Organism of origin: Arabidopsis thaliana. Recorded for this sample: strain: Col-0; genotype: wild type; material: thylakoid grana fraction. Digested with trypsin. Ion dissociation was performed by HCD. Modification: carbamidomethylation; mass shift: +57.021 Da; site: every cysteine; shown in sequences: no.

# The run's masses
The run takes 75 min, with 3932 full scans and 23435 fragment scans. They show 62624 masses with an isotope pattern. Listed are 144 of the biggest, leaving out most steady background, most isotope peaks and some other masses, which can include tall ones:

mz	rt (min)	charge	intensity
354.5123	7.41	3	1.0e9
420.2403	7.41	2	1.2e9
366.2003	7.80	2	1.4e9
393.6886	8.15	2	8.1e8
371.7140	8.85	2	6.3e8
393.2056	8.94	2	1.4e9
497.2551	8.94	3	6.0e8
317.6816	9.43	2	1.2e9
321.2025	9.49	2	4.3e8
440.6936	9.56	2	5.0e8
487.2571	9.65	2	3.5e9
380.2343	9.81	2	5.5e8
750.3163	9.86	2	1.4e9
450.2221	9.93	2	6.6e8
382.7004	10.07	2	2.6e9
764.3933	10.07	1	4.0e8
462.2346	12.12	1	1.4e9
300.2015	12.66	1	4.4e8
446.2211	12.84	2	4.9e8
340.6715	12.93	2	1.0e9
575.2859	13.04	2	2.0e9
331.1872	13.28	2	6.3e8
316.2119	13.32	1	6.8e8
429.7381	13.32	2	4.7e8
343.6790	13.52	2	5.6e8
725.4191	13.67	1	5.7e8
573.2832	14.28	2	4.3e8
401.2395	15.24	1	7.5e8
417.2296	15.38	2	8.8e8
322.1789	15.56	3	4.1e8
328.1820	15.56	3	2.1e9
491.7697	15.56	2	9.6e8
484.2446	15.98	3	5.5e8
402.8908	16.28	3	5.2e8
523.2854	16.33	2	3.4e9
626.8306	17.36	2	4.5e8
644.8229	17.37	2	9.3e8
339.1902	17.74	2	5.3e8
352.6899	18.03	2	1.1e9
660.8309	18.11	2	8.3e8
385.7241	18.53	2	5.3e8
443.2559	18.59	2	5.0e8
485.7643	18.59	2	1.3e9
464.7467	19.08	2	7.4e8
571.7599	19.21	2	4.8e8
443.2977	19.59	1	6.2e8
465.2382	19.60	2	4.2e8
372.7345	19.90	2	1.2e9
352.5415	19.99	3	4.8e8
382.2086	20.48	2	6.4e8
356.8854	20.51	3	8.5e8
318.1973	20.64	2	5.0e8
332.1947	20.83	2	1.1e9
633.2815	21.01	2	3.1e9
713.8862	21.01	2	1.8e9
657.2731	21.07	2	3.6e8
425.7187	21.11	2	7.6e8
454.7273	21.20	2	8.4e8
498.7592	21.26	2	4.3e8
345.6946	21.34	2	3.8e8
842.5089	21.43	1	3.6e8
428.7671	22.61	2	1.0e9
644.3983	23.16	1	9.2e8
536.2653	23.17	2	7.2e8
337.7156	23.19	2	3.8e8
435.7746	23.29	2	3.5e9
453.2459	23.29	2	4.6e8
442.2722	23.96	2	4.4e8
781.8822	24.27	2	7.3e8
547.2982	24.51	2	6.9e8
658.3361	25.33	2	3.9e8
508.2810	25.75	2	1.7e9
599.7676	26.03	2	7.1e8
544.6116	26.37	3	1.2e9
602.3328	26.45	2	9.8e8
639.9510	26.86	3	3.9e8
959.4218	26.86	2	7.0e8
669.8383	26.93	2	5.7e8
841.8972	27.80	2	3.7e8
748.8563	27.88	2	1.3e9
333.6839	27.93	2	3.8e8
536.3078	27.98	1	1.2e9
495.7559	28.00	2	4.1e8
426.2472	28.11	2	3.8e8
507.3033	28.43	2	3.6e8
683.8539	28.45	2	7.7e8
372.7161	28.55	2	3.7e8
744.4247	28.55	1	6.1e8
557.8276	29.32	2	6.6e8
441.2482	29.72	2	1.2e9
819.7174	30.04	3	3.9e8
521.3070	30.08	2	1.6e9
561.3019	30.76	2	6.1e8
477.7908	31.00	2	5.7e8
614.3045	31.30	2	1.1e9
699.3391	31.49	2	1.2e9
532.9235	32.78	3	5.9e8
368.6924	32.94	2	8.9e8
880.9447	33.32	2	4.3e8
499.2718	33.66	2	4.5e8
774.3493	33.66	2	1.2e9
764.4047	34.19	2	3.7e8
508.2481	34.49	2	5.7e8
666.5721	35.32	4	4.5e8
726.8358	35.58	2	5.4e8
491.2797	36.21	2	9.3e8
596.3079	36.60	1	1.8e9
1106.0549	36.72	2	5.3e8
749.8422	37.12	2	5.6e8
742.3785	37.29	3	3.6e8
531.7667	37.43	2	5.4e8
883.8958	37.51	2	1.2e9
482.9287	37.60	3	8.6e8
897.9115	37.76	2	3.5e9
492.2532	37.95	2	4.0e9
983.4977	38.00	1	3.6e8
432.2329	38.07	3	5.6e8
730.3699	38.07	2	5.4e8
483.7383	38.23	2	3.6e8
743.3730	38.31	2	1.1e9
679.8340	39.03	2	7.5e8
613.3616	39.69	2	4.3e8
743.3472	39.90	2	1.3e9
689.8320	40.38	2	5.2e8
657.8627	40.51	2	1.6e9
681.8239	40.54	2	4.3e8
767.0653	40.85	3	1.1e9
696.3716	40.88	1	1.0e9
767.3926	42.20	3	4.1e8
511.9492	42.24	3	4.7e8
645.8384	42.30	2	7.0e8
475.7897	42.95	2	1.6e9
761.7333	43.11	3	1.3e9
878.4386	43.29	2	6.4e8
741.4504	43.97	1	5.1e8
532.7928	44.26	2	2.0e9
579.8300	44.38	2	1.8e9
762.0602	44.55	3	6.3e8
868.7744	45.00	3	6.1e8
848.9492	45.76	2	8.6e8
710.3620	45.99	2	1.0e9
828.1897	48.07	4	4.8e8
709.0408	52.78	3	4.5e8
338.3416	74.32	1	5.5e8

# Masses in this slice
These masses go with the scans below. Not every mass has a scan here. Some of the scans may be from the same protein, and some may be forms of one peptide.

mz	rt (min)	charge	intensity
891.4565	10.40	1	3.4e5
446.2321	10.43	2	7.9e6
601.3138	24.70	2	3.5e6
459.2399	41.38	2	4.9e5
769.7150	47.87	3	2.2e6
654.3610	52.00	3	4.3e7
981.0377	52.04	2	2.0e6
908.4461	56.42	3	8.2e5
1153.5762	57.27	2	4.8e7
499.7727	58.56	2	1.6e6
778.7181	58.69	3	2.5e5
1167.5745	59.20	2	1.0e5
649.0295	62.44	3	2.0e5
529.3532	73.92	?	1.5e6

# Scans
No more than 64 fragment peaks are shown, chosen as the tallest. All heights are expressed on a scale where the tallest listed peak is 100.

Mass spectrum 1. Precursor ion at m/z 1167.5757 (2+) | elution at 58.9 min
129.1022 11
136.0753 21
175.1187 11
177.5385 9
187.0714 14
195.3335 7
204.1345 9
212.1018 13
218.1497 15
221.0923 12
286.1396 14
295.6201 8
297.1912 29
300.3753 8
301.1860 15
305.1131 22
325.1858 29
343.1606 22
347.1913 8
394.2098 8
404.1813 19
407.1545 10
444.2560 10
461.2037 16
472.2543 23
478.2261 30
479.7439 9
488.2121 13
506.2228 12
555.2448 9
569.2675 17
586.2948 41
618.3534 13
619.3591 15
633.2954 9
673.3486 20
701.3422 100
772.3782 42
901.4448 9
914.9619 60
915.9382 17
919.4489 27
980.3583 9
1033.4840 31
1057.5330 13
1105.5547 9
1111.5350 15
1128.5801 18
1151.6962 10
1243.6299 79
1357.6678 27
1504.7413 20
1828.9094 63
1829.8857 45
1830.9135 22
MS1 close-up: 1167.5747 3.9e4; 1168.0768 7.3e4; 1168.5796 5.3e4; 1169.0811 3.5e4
Match: GEVGYPGGIFNPLNFAPT[Formyl]QEAK - fairly confident, 85%
Source protein: Chlorophyll a-b binding protein 4, chloroplastic (LHCA4, P27521)
Labelled peaks:
y_2 +AK 218.1497
y_3 +E 347.1913
y_6 +PT[Formyl]Q 701.3422
y_7 +A 772.3782
y_8 +F 919.4489
y_9 +N 1033.4840
y_11 +PL 1243.6299
y_12 +N 1357.6678
y_13 +F 1504.7413
y_17 1828.9094
y_17(2+) 914.9619
b_2 +GE 187.0714
b_3 +V 286.1396
b_4 +G 343.1606
b_5 +Y 506.2228
y_1-H2O 129.1022
y_8-H2O 901.4448
y_10-H2O 1128.5801
b_5-H2O 488.2121
a_5 478.2261
NP internal 212.1018
GY internal 221.0923
NPL internal 325.1858
IFNP internal 472.2543
PGGIFN internal 586.2948
Imm-Y 136.0753

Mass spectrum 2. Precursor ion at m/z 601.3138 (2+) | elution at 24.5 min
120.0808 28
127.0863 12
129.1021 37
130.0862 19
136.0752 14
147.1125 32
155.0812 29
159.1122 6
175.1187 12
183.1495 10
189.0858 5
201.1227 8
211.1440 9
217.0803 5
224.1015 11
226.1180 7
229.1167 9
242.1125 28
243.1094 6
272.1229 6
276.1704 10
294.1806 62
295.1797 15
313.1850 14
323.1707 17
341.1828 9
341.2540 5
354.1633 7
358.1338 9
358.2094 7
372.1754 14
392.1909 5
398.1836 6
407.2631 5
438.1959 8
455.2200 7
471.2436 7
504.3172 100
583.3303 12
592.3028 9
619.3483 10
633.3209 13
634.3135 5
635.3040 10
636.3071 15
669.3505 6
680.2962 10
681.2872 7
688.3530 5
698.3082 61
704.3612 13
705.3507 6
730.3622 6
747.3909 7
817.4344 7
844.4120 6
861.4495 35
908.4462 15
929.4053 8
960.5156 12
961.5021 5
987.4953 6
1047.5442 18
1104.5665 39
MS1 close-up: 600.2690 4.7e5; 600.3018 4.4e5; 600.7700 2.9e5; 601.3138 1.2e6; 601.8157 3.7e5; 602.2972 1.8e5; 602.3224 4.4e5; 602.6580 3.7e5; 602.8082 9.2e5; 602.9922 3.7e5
Match: PGSVNQDPIFK - confident, 99%
Source protein: Chlorophyll a-b binding protein 4, chloroplastic (LHCA4, P27521)
Labelled peaks:
y_1 +K 147.1125
y_2 +F 294.1806
y_3 +I 407.2631
y_4 +P 504.3172
y_5 +D 619.3483
y_7 +NQ 861.4495
y_8 +V 960.5156
y_9 +S 1047.5442
y_10 +G 1104.5665
b_2 +PG 155.0812
b_3 +S 242.1125
b_4 +V 341.1828
b_5 +N 455.2200
b_7 +QD 698.3082
b_9 +PI 908.4462
y_1-H2O 129.1021
y_1-NH3 130.0862
y_2-H2O 276.1704
y_7-NH3 844.4120
b_3-H2O 224.1015
b_4-H2O 323.1707
b_5-NH3 438.1959
b_7-H2O 680.2962
b_7-NH3 681.2872
a_2 127.0863
a_4 313.1850
precursor-H2O(2+) 592.3028
PI-CO internal 183.1495
PI internal 211.1440
NQ internal 243.1094
NQD internal 358.1338
PIF internal 358.2094
Imm-F 120.0808

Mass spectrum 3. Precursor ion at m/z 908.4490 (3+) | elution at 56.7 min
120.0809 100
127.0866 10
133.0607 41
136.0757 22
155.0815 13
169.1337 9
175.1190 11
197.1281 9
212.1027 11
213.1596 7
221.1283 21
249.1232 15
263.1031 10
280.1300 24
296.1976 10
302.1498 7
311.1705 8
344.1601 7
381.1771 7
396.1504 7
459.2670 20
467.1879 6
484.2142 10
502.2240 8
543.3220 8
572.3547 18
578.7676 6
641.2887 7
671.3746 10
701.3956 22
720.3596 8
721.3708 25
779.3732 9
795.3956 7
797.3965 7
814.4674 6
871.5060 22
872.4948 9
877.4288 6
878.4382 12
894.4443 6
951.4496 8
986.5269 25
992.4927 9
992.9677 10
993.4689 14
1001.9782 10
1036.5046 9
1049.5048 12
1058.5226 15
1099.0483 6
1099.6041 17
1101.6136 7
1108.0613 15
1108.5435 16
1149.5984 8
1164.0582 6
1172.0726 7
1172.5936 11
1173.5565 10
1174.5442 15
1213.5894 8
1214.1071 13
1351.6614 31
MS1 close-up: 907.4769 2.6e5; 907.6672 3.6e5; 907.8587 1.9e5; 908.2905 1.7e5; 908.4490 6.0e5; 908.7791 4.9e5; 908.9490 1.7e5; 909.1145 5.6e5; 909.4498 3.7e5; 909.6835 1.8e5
Match: GPFENLLQHLSDPW[Oxidation]HNTIVQTFN - tentative, 45% / GPFENLLQHLSDPWH[Oxidation]NTIVQTFN - doubtful, 15% / GPFENLLQHLSDP[Oxidation]WHNTIVQTFN - doubtful, 10%
Source protein: Chlorophyll a-b binding protein 4, chloroplastic (LHCA4, P27521), if the peptide is right
Labelled peaks under the best match:
y_1 +N 133.0607
y_2 +F 280.1300
y_3 +T 381.1771
b_2 +GP 155.0815
b_3 +F 302.1498
b_9 1036.5046
b_10 +L 1149.5984
b_12 +SD 1351.6614
b_15(2+) +PW[Oxidation]H 894.4443
b_16(2+) +N 951.4496
b_17(2+) +T 1001.9782
b_18(2+) +I 1058.5226
b_19(2+) +V 1108.0613
b_20(2+) +Q 1172.0726
y_2-NH3 263.1031
b_6-NH3 641.2887
b_17-H2O(2+) 992.9677
b_17-NH3(2+) 993.4689
b_18-H2O(2+) 1049.5048
b_19-H2O(2+) 1099.0483
b_21-H2O(2+) 1213.5894
b_21-NH3(2+) 1214.1071
a_2 127.0866
IV internal 213.1596
TF-CO internal 221.1283
TF internal 249.1232
Imm-F 120.0809

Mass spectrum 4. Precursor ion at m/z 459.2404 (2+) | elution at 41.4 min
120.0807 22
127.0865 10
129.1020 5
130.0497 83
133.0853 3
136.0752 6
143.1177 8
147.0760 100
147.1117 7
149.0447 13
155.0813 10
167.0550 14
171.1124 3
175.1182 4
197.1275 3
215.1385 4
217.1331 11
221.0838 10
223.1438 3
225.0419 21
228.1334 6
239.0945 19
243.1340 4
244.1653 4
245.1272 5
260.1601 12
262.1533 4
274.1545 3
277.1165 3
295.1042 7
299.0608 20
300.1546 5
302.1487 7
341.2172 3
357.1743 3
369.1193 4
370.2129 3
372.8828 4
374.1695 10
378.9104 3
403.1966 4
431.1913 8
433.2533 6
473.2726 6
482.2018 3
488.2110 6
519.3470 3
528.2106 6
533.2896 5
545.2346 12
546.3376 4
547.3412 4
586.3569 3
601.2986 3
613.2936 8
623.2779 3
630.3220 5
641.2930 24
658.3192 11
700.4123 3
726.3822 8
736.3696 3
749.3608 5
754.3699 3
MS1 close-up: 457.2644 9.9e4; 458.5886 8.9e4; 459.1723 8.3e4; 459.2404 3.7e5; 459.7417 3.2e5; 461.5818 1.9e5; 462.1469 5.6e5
Match: GPFENLLQ - confident, 99%
Source protein: Chlorophyll a-b binding protein 4, chloroplastic (LHCA4, P27521)
Labelled peaks:
y_1 +Q 147.0760
y_2 +L 260.1601
b_2 +GP 155.0813
b_3 +F 302.1487
b_4 +E 431.1913
b_5 +N 545.2346
b_6 +L 658.3192
y_1-NH3 130.0497
y_2-NH3 243.1340
b_5-NH3 528.2106
b_6-NH3 641.2930
b_7-NH3 754.3699
a_2 127.0865
a_3 274.1545
a_4 403.1966
a_6 630.3220
PF-CO internal 217.1331
NL internal 228.1334
PF internal 245.1272
FE internal 277.1165
NLL internal 341.2172
ENL internal 357.1743
PFE internal 374.1695
PFEN internal 488.2110
PFENL internal 601.2986
Imm-F 120.0807

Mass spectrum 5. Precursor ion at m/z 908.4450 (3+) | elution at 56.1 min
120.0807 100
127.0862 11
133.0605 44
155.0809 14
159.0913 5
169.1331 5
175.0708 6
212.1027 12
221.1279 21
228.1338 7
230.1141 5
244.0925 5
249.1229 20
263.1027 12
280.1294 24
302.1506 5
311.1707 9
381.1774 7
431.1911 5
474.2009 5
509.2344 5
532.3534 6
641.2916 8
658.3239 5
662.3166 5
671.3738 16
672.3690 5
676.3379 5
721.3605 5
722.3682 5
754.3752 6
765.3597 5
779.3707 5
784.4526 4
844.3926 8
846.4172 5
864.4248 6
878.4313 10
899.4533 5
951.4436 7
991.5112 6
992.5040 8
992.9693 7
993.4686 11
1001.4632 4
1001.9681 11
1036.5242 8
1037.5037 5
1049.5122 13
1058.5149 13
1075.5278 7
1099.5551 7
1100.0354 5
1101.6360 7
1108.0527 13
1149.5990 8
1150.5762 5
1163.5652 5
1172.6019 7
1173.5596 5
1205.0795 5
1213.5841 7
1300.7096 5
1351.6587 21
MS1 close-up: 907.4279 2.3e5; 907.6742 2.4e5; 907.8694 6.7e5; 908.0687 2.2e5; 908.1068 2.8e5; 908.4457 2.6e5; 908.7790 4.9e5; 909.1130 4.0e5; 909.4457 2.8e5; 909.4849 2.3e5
Match: GPFENLLQHLSDPW[Oxidation]HNTIVQTFN - tentative, 50% / GPFENLLQHLSDPWH[Oxidation]NTIVQTFN - doubtful, 15% / GPFENLLQHLSDP[Oxidation]WHNTIVQTFN - doubtful, 10%
Source protein: Chlorophyll a-b binding protein 4, chloroplastic (LHCA4, P27521), if the peptide is right
Labelled peaks under the best match:
y_1 +N 133.0605
y_2 +F 280.1294
y_3 +T 381.1774
y_4 +Q 509.2344
y_14(2+) 844.3926
b_2 +GP 155.0809
b_3 +F 302.1506
b_4 +E 431.1911
b_6 +NL 658.3239
b_8 +LQ 899.4533
b_9 +H 1036.5242
b_10 +L 1149.5990
b_12 +SD 1351.6587
b_12(2+) 676.3379
b_16(2+) 951.4436
b_17(2+) +T 1001.9681
b_18(2+) +I 1058.5149
b_19(2+) +V 1108.0527
y_2-NH3 263.1027
b_6-NH3 641.2916
b_7-NH3 754.3752
b_17-H2O(2+) 992.9693
b_17-NH3(2+) 993.4686
b_18-H2O(2+) 1049.5122
b_19-NH3(2+) 1099.5551
b_20-NH3(2+) 1163.5652
b_21-H2O(2+) 1213.5841
a_2 127.0862
QT-H2O internal 212.1027
TF-CO internal 221.1279
NL internal 228.1338
QT internal 230.1141
EN internal 244.0925
TF internal 249.1229
Imm-F 120.0807
Imm-W 159.0913

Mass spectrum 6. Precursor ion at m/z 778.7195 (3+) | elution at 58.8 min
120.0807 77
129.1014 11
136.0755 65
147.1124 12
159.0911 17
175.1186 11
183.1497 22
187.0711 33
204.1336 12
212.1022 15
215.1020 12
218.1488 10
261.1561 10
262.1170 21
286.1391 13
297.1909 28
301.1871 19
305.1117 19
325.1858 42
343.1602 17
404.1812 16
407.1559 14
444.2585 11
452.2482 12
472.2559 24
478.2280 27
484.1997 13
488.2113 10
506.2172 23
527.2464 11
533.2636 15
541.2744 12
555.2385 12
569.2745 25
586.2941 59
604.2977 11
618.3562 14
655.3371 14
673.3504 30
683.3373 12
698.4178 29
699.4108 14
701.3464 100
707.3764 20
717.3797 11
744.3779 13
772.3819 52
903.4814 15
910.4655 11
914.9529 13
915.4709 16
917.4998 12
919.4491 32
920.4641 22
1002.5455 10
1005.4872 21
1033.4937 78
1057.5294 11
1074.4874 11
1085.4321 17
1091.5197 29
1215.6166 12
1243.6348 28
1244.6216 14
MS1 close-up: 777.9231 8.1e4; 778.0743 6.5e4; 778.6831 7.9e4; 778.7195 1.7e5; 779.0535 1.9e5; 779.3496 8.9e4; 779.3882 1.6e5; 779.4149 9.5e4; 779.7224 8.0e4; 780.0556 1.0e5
The same neutral mass as scan 1, in a different charge state and at about the same time. Shared peaks include that scan's b_5, y_2, y_6, y_7, y_8, y_9, y_11 and y_17(2+).
Match: GEVGYPGGIFNPLNFAPT[Formyl]QEAK - fairly confident, 85%
Source protein: Chlorophyll a-b binding protein 4, chloroplastic (LHCA4, P27521)
Labelled peaks:
y_1 +K 147.1124
y_2 +A 218.1488
y_5 +T[Formyl]QE 604.2977
y_6 +P 701.3464
y_7 +A 772.3819
y_8 +F 919.4491
y_9 +N 1033.4937
y_11 +PL 1243.6348
y_17(2+) 914.9529
b_2 +GE 187.0711
b_3 +V 286.1391
b_4 +G 343.1602
b_5 +Y 506.2172
b_11 1091.5197
y_1-H2O 129.1014
y_6-H2O 683.3373
b_5-H2O 488.2113
b_11-NH3 1074.4874
a_5 478.2280
NP internal 212.1022
FN internal 262.1170
NPL internal 325.1858
IFNP internal 472.2559
PT[Formyl]QE internal 484.1997
PT[Formyl]QEA internal 555.2385
PGGIFN internal 586.2941
Imm-F 120.0807
Imm-Y 136.0755

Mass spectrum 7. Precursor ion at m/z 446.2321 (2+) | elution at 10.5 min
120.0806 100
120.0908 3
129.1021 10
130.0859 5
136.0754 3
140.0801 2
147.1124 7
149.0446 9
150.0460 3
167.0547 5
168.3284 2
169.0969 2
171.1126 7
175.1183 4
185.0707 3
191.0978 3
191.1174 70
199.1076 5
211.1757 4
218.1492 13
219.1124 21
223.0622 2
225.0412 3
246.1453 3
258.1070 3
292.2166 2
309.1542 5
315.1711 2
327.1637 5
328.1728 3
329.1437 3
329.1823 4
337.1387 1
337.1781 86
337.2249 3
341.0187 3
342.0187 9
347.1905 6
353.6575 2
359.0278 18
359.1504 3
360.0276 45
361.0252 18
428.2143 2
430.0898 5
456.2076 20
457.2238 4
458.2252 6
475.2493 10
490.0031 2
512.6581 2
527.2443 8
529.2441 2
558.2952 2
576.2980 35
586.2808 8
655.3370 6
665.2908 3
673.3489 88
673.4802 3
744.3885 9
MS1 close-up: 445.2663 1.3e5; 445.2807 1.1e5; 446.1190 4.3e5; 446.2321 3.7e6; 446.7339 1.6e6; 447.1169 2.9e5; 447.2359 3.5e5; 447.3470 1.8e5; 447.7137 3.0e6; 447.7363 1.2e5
Match: FAPTQEAK - confident, 99%
Source protein: Chlorophyll a-b binding protein 4, chloroplastic (LHCA4, P27521)
Labelled peaks:
y_1 +K 147.1124
y_2 +A 218.1492
y_3 +E 347.1905
y_4 +Q 475.2493
y_5 +T 576.2980
y_6 +P 673.3489
y_6(2+) 337.1781
y_7 +A 744.3885
b_2 +FA 219.1124
y_1-H2O 129.1021
y_1-NH3 130.0859
y_3-H2O 329.1823
y_4-NH3 458.2252
y_6-H2O 655.3370
y_6-H2O(2+) 328.1728
a_2 191.1174
AP internal 169.0969
PT-CO internal 171.1126
PT internal 199.1076
QE internal 258.1070
PTQ-H2O internal 309.1542
PTQ internal 327.1637
QEA internal 329.1437
PTQE internal 456.2076
PTQEA internal 527.2443
Imm-F 120.0806

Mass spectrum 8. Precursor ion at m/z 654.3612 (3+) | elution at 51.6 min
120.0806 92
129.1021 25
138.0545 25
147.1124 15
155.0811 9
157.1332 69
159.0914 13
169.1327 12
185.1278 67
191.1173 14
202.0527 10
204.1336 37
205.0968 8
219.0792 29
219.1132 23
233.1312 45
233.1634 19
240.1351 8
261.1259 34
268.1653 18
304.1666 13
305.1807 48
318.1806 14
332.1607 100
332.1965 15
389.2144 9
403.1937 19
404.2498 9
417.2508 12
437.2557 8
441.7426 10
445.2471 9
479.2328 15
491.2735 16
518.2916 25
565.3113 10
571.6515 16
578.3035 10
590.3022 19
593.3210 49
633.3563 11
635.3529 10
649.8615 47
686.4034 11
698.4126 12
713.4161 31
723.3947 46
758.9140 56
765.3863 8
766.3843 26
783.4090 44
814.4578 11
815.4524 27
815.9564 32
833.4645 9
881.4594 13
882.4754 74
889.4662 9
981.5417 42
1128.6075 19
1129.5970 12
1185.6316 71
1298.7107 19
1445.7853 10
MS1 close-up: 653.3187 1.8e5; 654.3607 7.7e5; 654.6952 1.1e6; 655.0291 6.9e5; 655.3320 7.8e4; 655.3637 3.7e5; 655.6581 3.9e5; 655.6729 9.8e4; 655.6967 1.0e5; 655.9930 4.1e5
Match: LAM[Oxidation]LAFLGFVVQHNVTGK - confident, 99%
Source protein: Chlorophyll a-b binding protein 4, chloroplastic (LHCA4, P27521)
Labelled peaks:
y_1 +K 147.1124
y_2 +G 204.1336
y_3 +T 305.1807
y_4 +V 404.2498
y_5 +N 518.2916
y_7 +QH 783.4090
y_8 +V 882.4754
y_8(2+) 441.7426
y_9 +V 981.5417
y_9(2+) 491.2735
y_10 +F 1128.6075
y_11 +G 1185.6316
y_11(2+) 593.3210
y_12 +L 1298.7107
y_12(2+) 649.8615
y_13 +F 1445.7853
y_13(2+) 723.3947
y_14(2+) +A 758.9140
y_15(2+) +L 815.4524
b_2 +LA 185.1278
b_3 +M[Oxidation] 332.1607
b_4 +L 445.2471
b_8 833.4645
y_1-H2O 129.1021
y_7-NH3 766.3843
b_3-CH4SO 268.1653
a_2 157.1332
a_3 304.1666
a_4 417.2508
AF-CO internal 191.1173
GF internal 205.0968
AM[Oxidation] internal 219.0792
AF internal 219.1132
M[Oxidation]L-CO internal 233.1312
M[Oxidation]L internal 261.1259
FLG internal 318.1806
LAF internal 332.1965
AFLG internal 389.2144
M[Oxidation]LAF internal 479.2328
Imm-F 120.0806
y_15(2+) isotope 815.9564

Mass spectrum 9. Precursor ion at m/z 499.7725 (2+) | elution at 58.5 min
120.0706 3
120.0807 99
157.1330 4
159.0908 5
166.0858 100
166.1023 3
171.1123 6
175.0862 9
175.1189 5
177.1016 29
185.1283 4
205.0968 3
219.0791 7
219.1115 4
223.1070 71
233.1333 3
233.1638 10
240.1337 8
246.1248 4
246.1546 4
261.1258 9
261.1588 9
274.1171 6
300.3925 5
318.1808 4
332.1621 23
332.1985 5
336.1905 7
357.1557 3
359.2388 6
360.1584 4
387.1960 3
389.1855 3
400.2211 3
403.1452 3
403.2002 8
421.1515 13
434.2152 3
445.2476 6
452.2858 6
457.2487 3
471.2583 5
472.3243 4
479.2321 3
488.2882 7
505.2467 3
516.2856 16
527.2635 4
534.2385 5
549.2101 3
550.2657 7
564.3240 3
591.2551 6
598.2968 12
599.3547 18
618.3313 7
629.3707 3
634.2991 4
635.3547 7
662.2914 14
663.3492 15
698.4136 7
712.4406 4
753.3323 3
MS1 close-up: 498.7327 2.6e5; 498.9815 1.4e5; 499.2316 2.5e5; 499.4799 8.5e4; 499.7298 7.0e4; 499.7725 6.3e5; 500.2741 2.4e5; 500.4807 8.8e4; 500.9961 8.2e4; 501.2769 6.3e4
Against scan 8, the neutral mass is about 962.53 Da lighter. Shared peaks include scan 8's b_2, b_3 and b_4. Moved by the same mass: that scan's y_11 to 223.1070 (y_2 here).
Match: LAM[Oxidation]LAFLGF - confident, 99%
Source protein: Chlorophyll a-b binding protein 4, chloroplastic (LHCA4, P27521) (or a close relative)
Labelled peaks:
y_1 +F 166.0858
y_2 +G 223.1070
y_3 +L 336.1905
b_2 +LA 185.1283
b_3 +M[Oxidation] 332.1621
b_4 +L 445.2476
b_5 +A 516.2856
b_6 +F 663.3492
y_2-H2O 205.0968
y_3-H2O 318.1808
b_5-CH4SO 452.2858
b_6-CH4SO 599.3547
b_7-CH4SO 712.4406
a_2 157.1330
a_5 488.2882
a_6 635.3547
LG internal 171.1123
AM[Oxidation] internal 219.0791
AF internal 219.1115
M[Oxidation]L-CO internal 233.1333
FL-CO internal 233.1638
M[Oxidation]L internal 261.1258
FL internal 261.1588
LAF internal 332.1985
AM[Oxidation]LA internal 403.2002
M[Oxidation]LAF internal 479.2321
Imm-F 120.0807

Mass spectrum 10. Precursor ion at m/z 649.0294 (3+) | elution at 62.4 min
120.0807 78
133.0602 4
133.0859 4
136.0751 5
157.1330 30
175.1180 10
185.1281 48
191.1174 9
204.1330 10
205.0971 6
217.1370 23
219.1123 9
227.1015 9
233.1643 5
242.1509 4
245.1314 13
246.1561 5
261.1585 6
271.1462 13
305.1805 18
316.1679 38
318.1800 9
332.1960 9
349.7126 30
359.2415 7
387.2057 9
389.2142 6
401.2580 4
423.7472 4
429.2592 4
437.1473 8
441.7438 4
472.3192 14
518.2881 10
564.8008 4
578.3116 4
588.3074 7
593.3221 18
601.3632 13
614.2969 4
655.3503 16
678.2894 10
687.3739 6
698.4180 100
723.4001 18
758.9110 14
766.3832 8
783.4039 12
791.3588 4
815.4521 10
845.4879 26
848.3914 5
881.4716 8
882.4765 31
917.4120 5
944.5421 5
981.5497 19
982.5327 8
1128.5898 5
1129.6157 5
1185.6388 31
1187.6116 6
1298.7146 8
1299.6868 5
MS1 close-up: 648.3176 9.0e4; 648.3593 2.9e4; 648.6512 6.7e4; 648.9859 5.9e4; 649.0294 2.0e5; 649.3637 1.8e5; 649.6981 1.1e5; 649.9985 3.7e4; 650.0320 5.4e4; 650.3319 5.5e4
Relative to scan 8, the neutral mass is about 16.00 Da lighter. Recurring here: that scan's y_8(2+), y_9, y_11, y_11(2+), y_12, y_13(2+), y_14(2+) and y_15(2+). Shifted by that mass: that scan's b_3 to 316.1679, b_4 to 429.2592.
Match: LAMLAFLGFVVQHNVTGK - confident, 99%
Source protein: Chlorophyll a-b binding protein 4, chloroplastic (LHCA4, P27521)
Labelled peaks:
y_2 +GK 204.1330
y_3 +T 305.1805
y_5 +NV 518.2881
y_6 +H 655.3503
y_7 +Q 783.4039
y_8 +V 882.4765
y_8(2+) 441.7438
y_9 +V 981.5497
y_10(2+) +F 564.8008
y_11 +G 1185.6388
y_11(2+) 593.3221
y_12 +L 1298.7146
y_13(2+) +F 723.4001
y_14(2+) +A 758.9110
y_15(2+) +L 815.4521
b_2 +LA 185.1281
b_3 +M 316.1679
b_4 +L 429.2592
y_7-NH3 766.3832
a_2 157.1330
a_4 401.2580
AF-CO internal 191.1174
GF internal 205.0971
ML-CO internal 217.1370
AF internal 219.1123
FL-CO internal 233.1643
ML internal 245.1314
FL internal 261.1585
FLG internal 318.1800
LAF internal 332.1960
AMLA internal 387.2057
AFLG internal 389.2142
Imm-F 120.0807

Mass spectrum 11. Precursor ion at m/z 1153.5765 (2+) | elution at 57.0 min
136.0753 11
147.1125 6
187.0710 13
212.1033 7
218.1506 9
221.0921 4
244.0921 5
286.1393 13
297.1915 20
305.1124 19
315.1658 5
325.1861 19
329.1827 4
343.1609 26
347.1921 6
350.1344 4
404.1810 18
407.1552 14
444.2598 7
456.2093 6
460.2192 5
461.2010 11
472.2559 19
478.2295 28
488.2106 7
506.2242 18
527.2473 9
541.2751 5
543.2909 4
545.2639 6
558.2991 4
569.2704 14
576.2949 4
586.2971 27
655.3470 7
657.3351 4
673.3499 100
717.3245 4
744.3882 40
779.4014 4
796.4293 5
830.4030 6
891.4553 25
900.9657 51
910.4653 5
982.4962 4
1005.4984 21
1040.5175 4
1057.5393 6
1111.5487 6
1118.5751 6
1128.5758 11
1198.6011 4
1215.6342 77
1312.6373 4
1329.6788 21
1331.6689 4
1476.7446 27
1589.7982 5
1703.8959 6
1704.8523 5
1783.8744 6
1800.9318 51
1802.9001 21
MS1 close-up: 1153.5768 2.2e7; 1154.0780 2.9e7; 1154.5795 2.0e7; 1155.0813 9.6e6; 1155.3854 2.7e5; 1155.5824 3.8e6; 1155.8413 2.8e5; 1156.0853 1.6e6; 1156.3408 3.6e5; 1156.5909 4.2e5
Compared with scan 6, this peptide measures about 28.00 Da lighter. Shared peaks include that scan's b_2, b_3, b_4, b_5, y_1 and y_2. Shifted by that mass: scan 6's y_5 to 576.2949, y_6 to 673.3499, y_7 to 744.3882, y_8 to 891.4553, y_9 to 1005.4984.
Match: GEVGYPGGIFNPLNFAPTQEAK - confident, 99%
Source protein: Chlorophyll a-b binding protein 4, chloroplastic (LHCA4, P27521)
Labelled peaks:
y_1 +K 147.1125
y_2 +A 218.1506
y_3 +E 347.1921
y_5 +TQ 576.2949
y_6 +P 673.3499
y_7 +A 744.3882
y_8 +F 891.4553
y_9 +N 1005.4984
y_10 +L 1118.5751
y_11 +P 1215.6342
y_12 +N 1329.6788
y_13 +F 1476.7446
y_17 1800.9318
y_17(2+) 900.9657
y_18(2+) +Y 982.4962
b_2 +GE 187.0710
b_3 +V 286.1393
b_4 +G 343.1609
b_5 +Y 506.2242
b_8 +PGG 717.3245
b_9 +I 830.4030
y_3-H2O 329.1827
y_11-NH3 1198.6011
b_5-H2O 488.2106
a_4 315.1658
a_5 478.2295
NP internal 212.1033
GY internal 221.0921
NPL internal 325.1861
PTQE internal 456.2093
IFNP internal 472.2559
PTQEA internal 527.2473
PLNFA internal 543.2909
PGGIFN internal 586.2971
Imm-Y 136.0753

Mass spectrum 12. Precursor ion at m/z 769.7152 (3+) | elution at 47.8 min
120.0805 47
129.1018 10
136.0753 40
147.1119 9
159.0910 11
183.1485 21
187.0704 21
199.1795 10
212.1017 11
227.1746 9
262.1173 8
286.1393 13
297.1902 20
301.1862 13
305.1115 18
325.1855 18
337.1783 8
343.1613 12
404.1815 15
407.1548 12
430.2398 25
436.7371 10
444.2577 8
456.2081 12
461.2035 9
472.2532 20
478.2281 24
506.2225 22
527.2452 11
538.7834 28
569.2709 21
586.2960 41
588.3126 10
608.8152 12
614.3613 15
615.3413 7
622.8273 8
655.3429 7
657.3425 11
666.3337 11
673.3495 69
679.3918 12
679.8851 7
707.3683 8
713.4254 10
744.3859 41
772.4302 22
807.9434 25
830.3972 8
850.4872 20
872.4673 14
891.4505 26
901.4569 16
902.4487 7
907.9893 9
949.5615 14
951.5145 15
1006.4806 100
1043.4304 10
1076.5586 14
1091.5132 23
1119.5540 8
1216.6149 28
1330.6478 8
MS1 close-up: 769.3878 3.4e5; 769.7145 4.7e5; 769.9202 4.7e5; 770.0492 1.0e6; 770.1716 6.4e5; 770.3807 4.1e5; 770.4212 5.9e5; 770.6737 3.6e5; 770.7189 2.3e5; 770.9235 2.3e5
Against scan 11, the neutral mass is about 0.99 Da heavier. Shared peaks include scan 11's b_3, b_4, b_5, b_9, y_1, y_6, y_7 and y_8. Moved by the same mass, divided by the ion's charge: that scan's y_9 to 1006.4806, y_10 to 1119.5540, y_11 to 1216.6149, y_12 to 1330.6478, y_17(2+) to 901.4569.
Match: GEVGYPGGIFNPLN[Deamidated]FAPTQEAK - confident, 99%
Source protein: Chlorophyll a-b binding protein 4, chloroplastic (LHCA4, P27521)
Labelled peaks:
y_1 +K 147.1119
y_6 673.3495
y_6(2+) 337.1783
y_7 +A 744.3859
y_8 +F 891.4505
y_9 +N[Deamidated] 1006.4806
y_10 +L 1119.5540
y_11 +P 1216.6149
y_11(2+) 608.8152
y_12 +N 1330.6478
y_17(2+) 901.4569
b_2 +GE 187.0704
b_3 +V 286.1393
b_4 +G 343.1613
b_5 +Y 506.2225
b_9 830.3972
b_11 +FN 1091.5132
y_1-H2O 129.1018
y_6-H2O 655.3429
a_5 478.2281
NP internal 212.1017
FN internal 262.1173
NPL internal 325.1855
PTQE internal 456.2081
IFNP internal 472.2532
PTQEA internal 527.2452
PGGIFN internal 586.2960
Imm-F 120.0805
Imm-Y 136.0753

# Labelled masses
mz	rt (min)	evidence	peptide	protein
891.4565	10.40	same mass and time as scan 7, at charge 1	FAPTQEAK	LHCA4
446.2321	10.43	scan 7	FAPTQEAK	LHCA4
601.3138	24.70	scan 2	PGSVNQDPIFK	LHCA4
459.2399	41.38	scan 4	GPFENLLQ	LHCA4
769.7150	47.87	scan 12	GEVGYPGGIFNPLN[Deamidated]FAPTQEAK	LHCA4
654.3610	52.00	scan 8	LAM[Oxidation]LAFLGFVVQHNVTGK	LHCA4
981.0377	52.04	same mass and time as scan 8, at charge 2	LAM[Oxidation]LAFLGFVVQHNVTGK	LHCA4
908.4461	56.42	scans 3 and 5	GPFENLLQHLSDPW[Oxidation]HNTIVQTFN (only a guess)	LHCA4, if the peptide is right
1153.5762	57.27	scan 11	GEVGYPGGIFNPLNFAPTQEAK	LHCA4
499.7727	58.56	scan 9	LAM[Oxidation]LAFLGF	LHCA4 (or a close relative)
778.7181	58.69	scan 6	GEVGYPGGIFNPLNFAPT[Formyl]QEAK	LHCA4
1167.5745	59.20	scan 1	GEVGYPGGIFNPLNFAPT[Formyl]QEAK	LHCA4
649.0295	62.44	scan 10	LAMLAFLGFVVQHNVTGK	LHCA4
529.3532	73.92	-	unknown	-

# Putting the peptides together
- Scans 1, 2, 4, 6, 7, 8, 9, 10, 11 and 12: 6 peptides of Chlorophyll a-b binding protein 4, chloroplastic (LHCA4, P27521). These scans cover residues 164-174, 181-202 and 211-236 of its 251 residues. 1 of the peptides could also come from a close relative. Scans 3 and 5 may belong here too.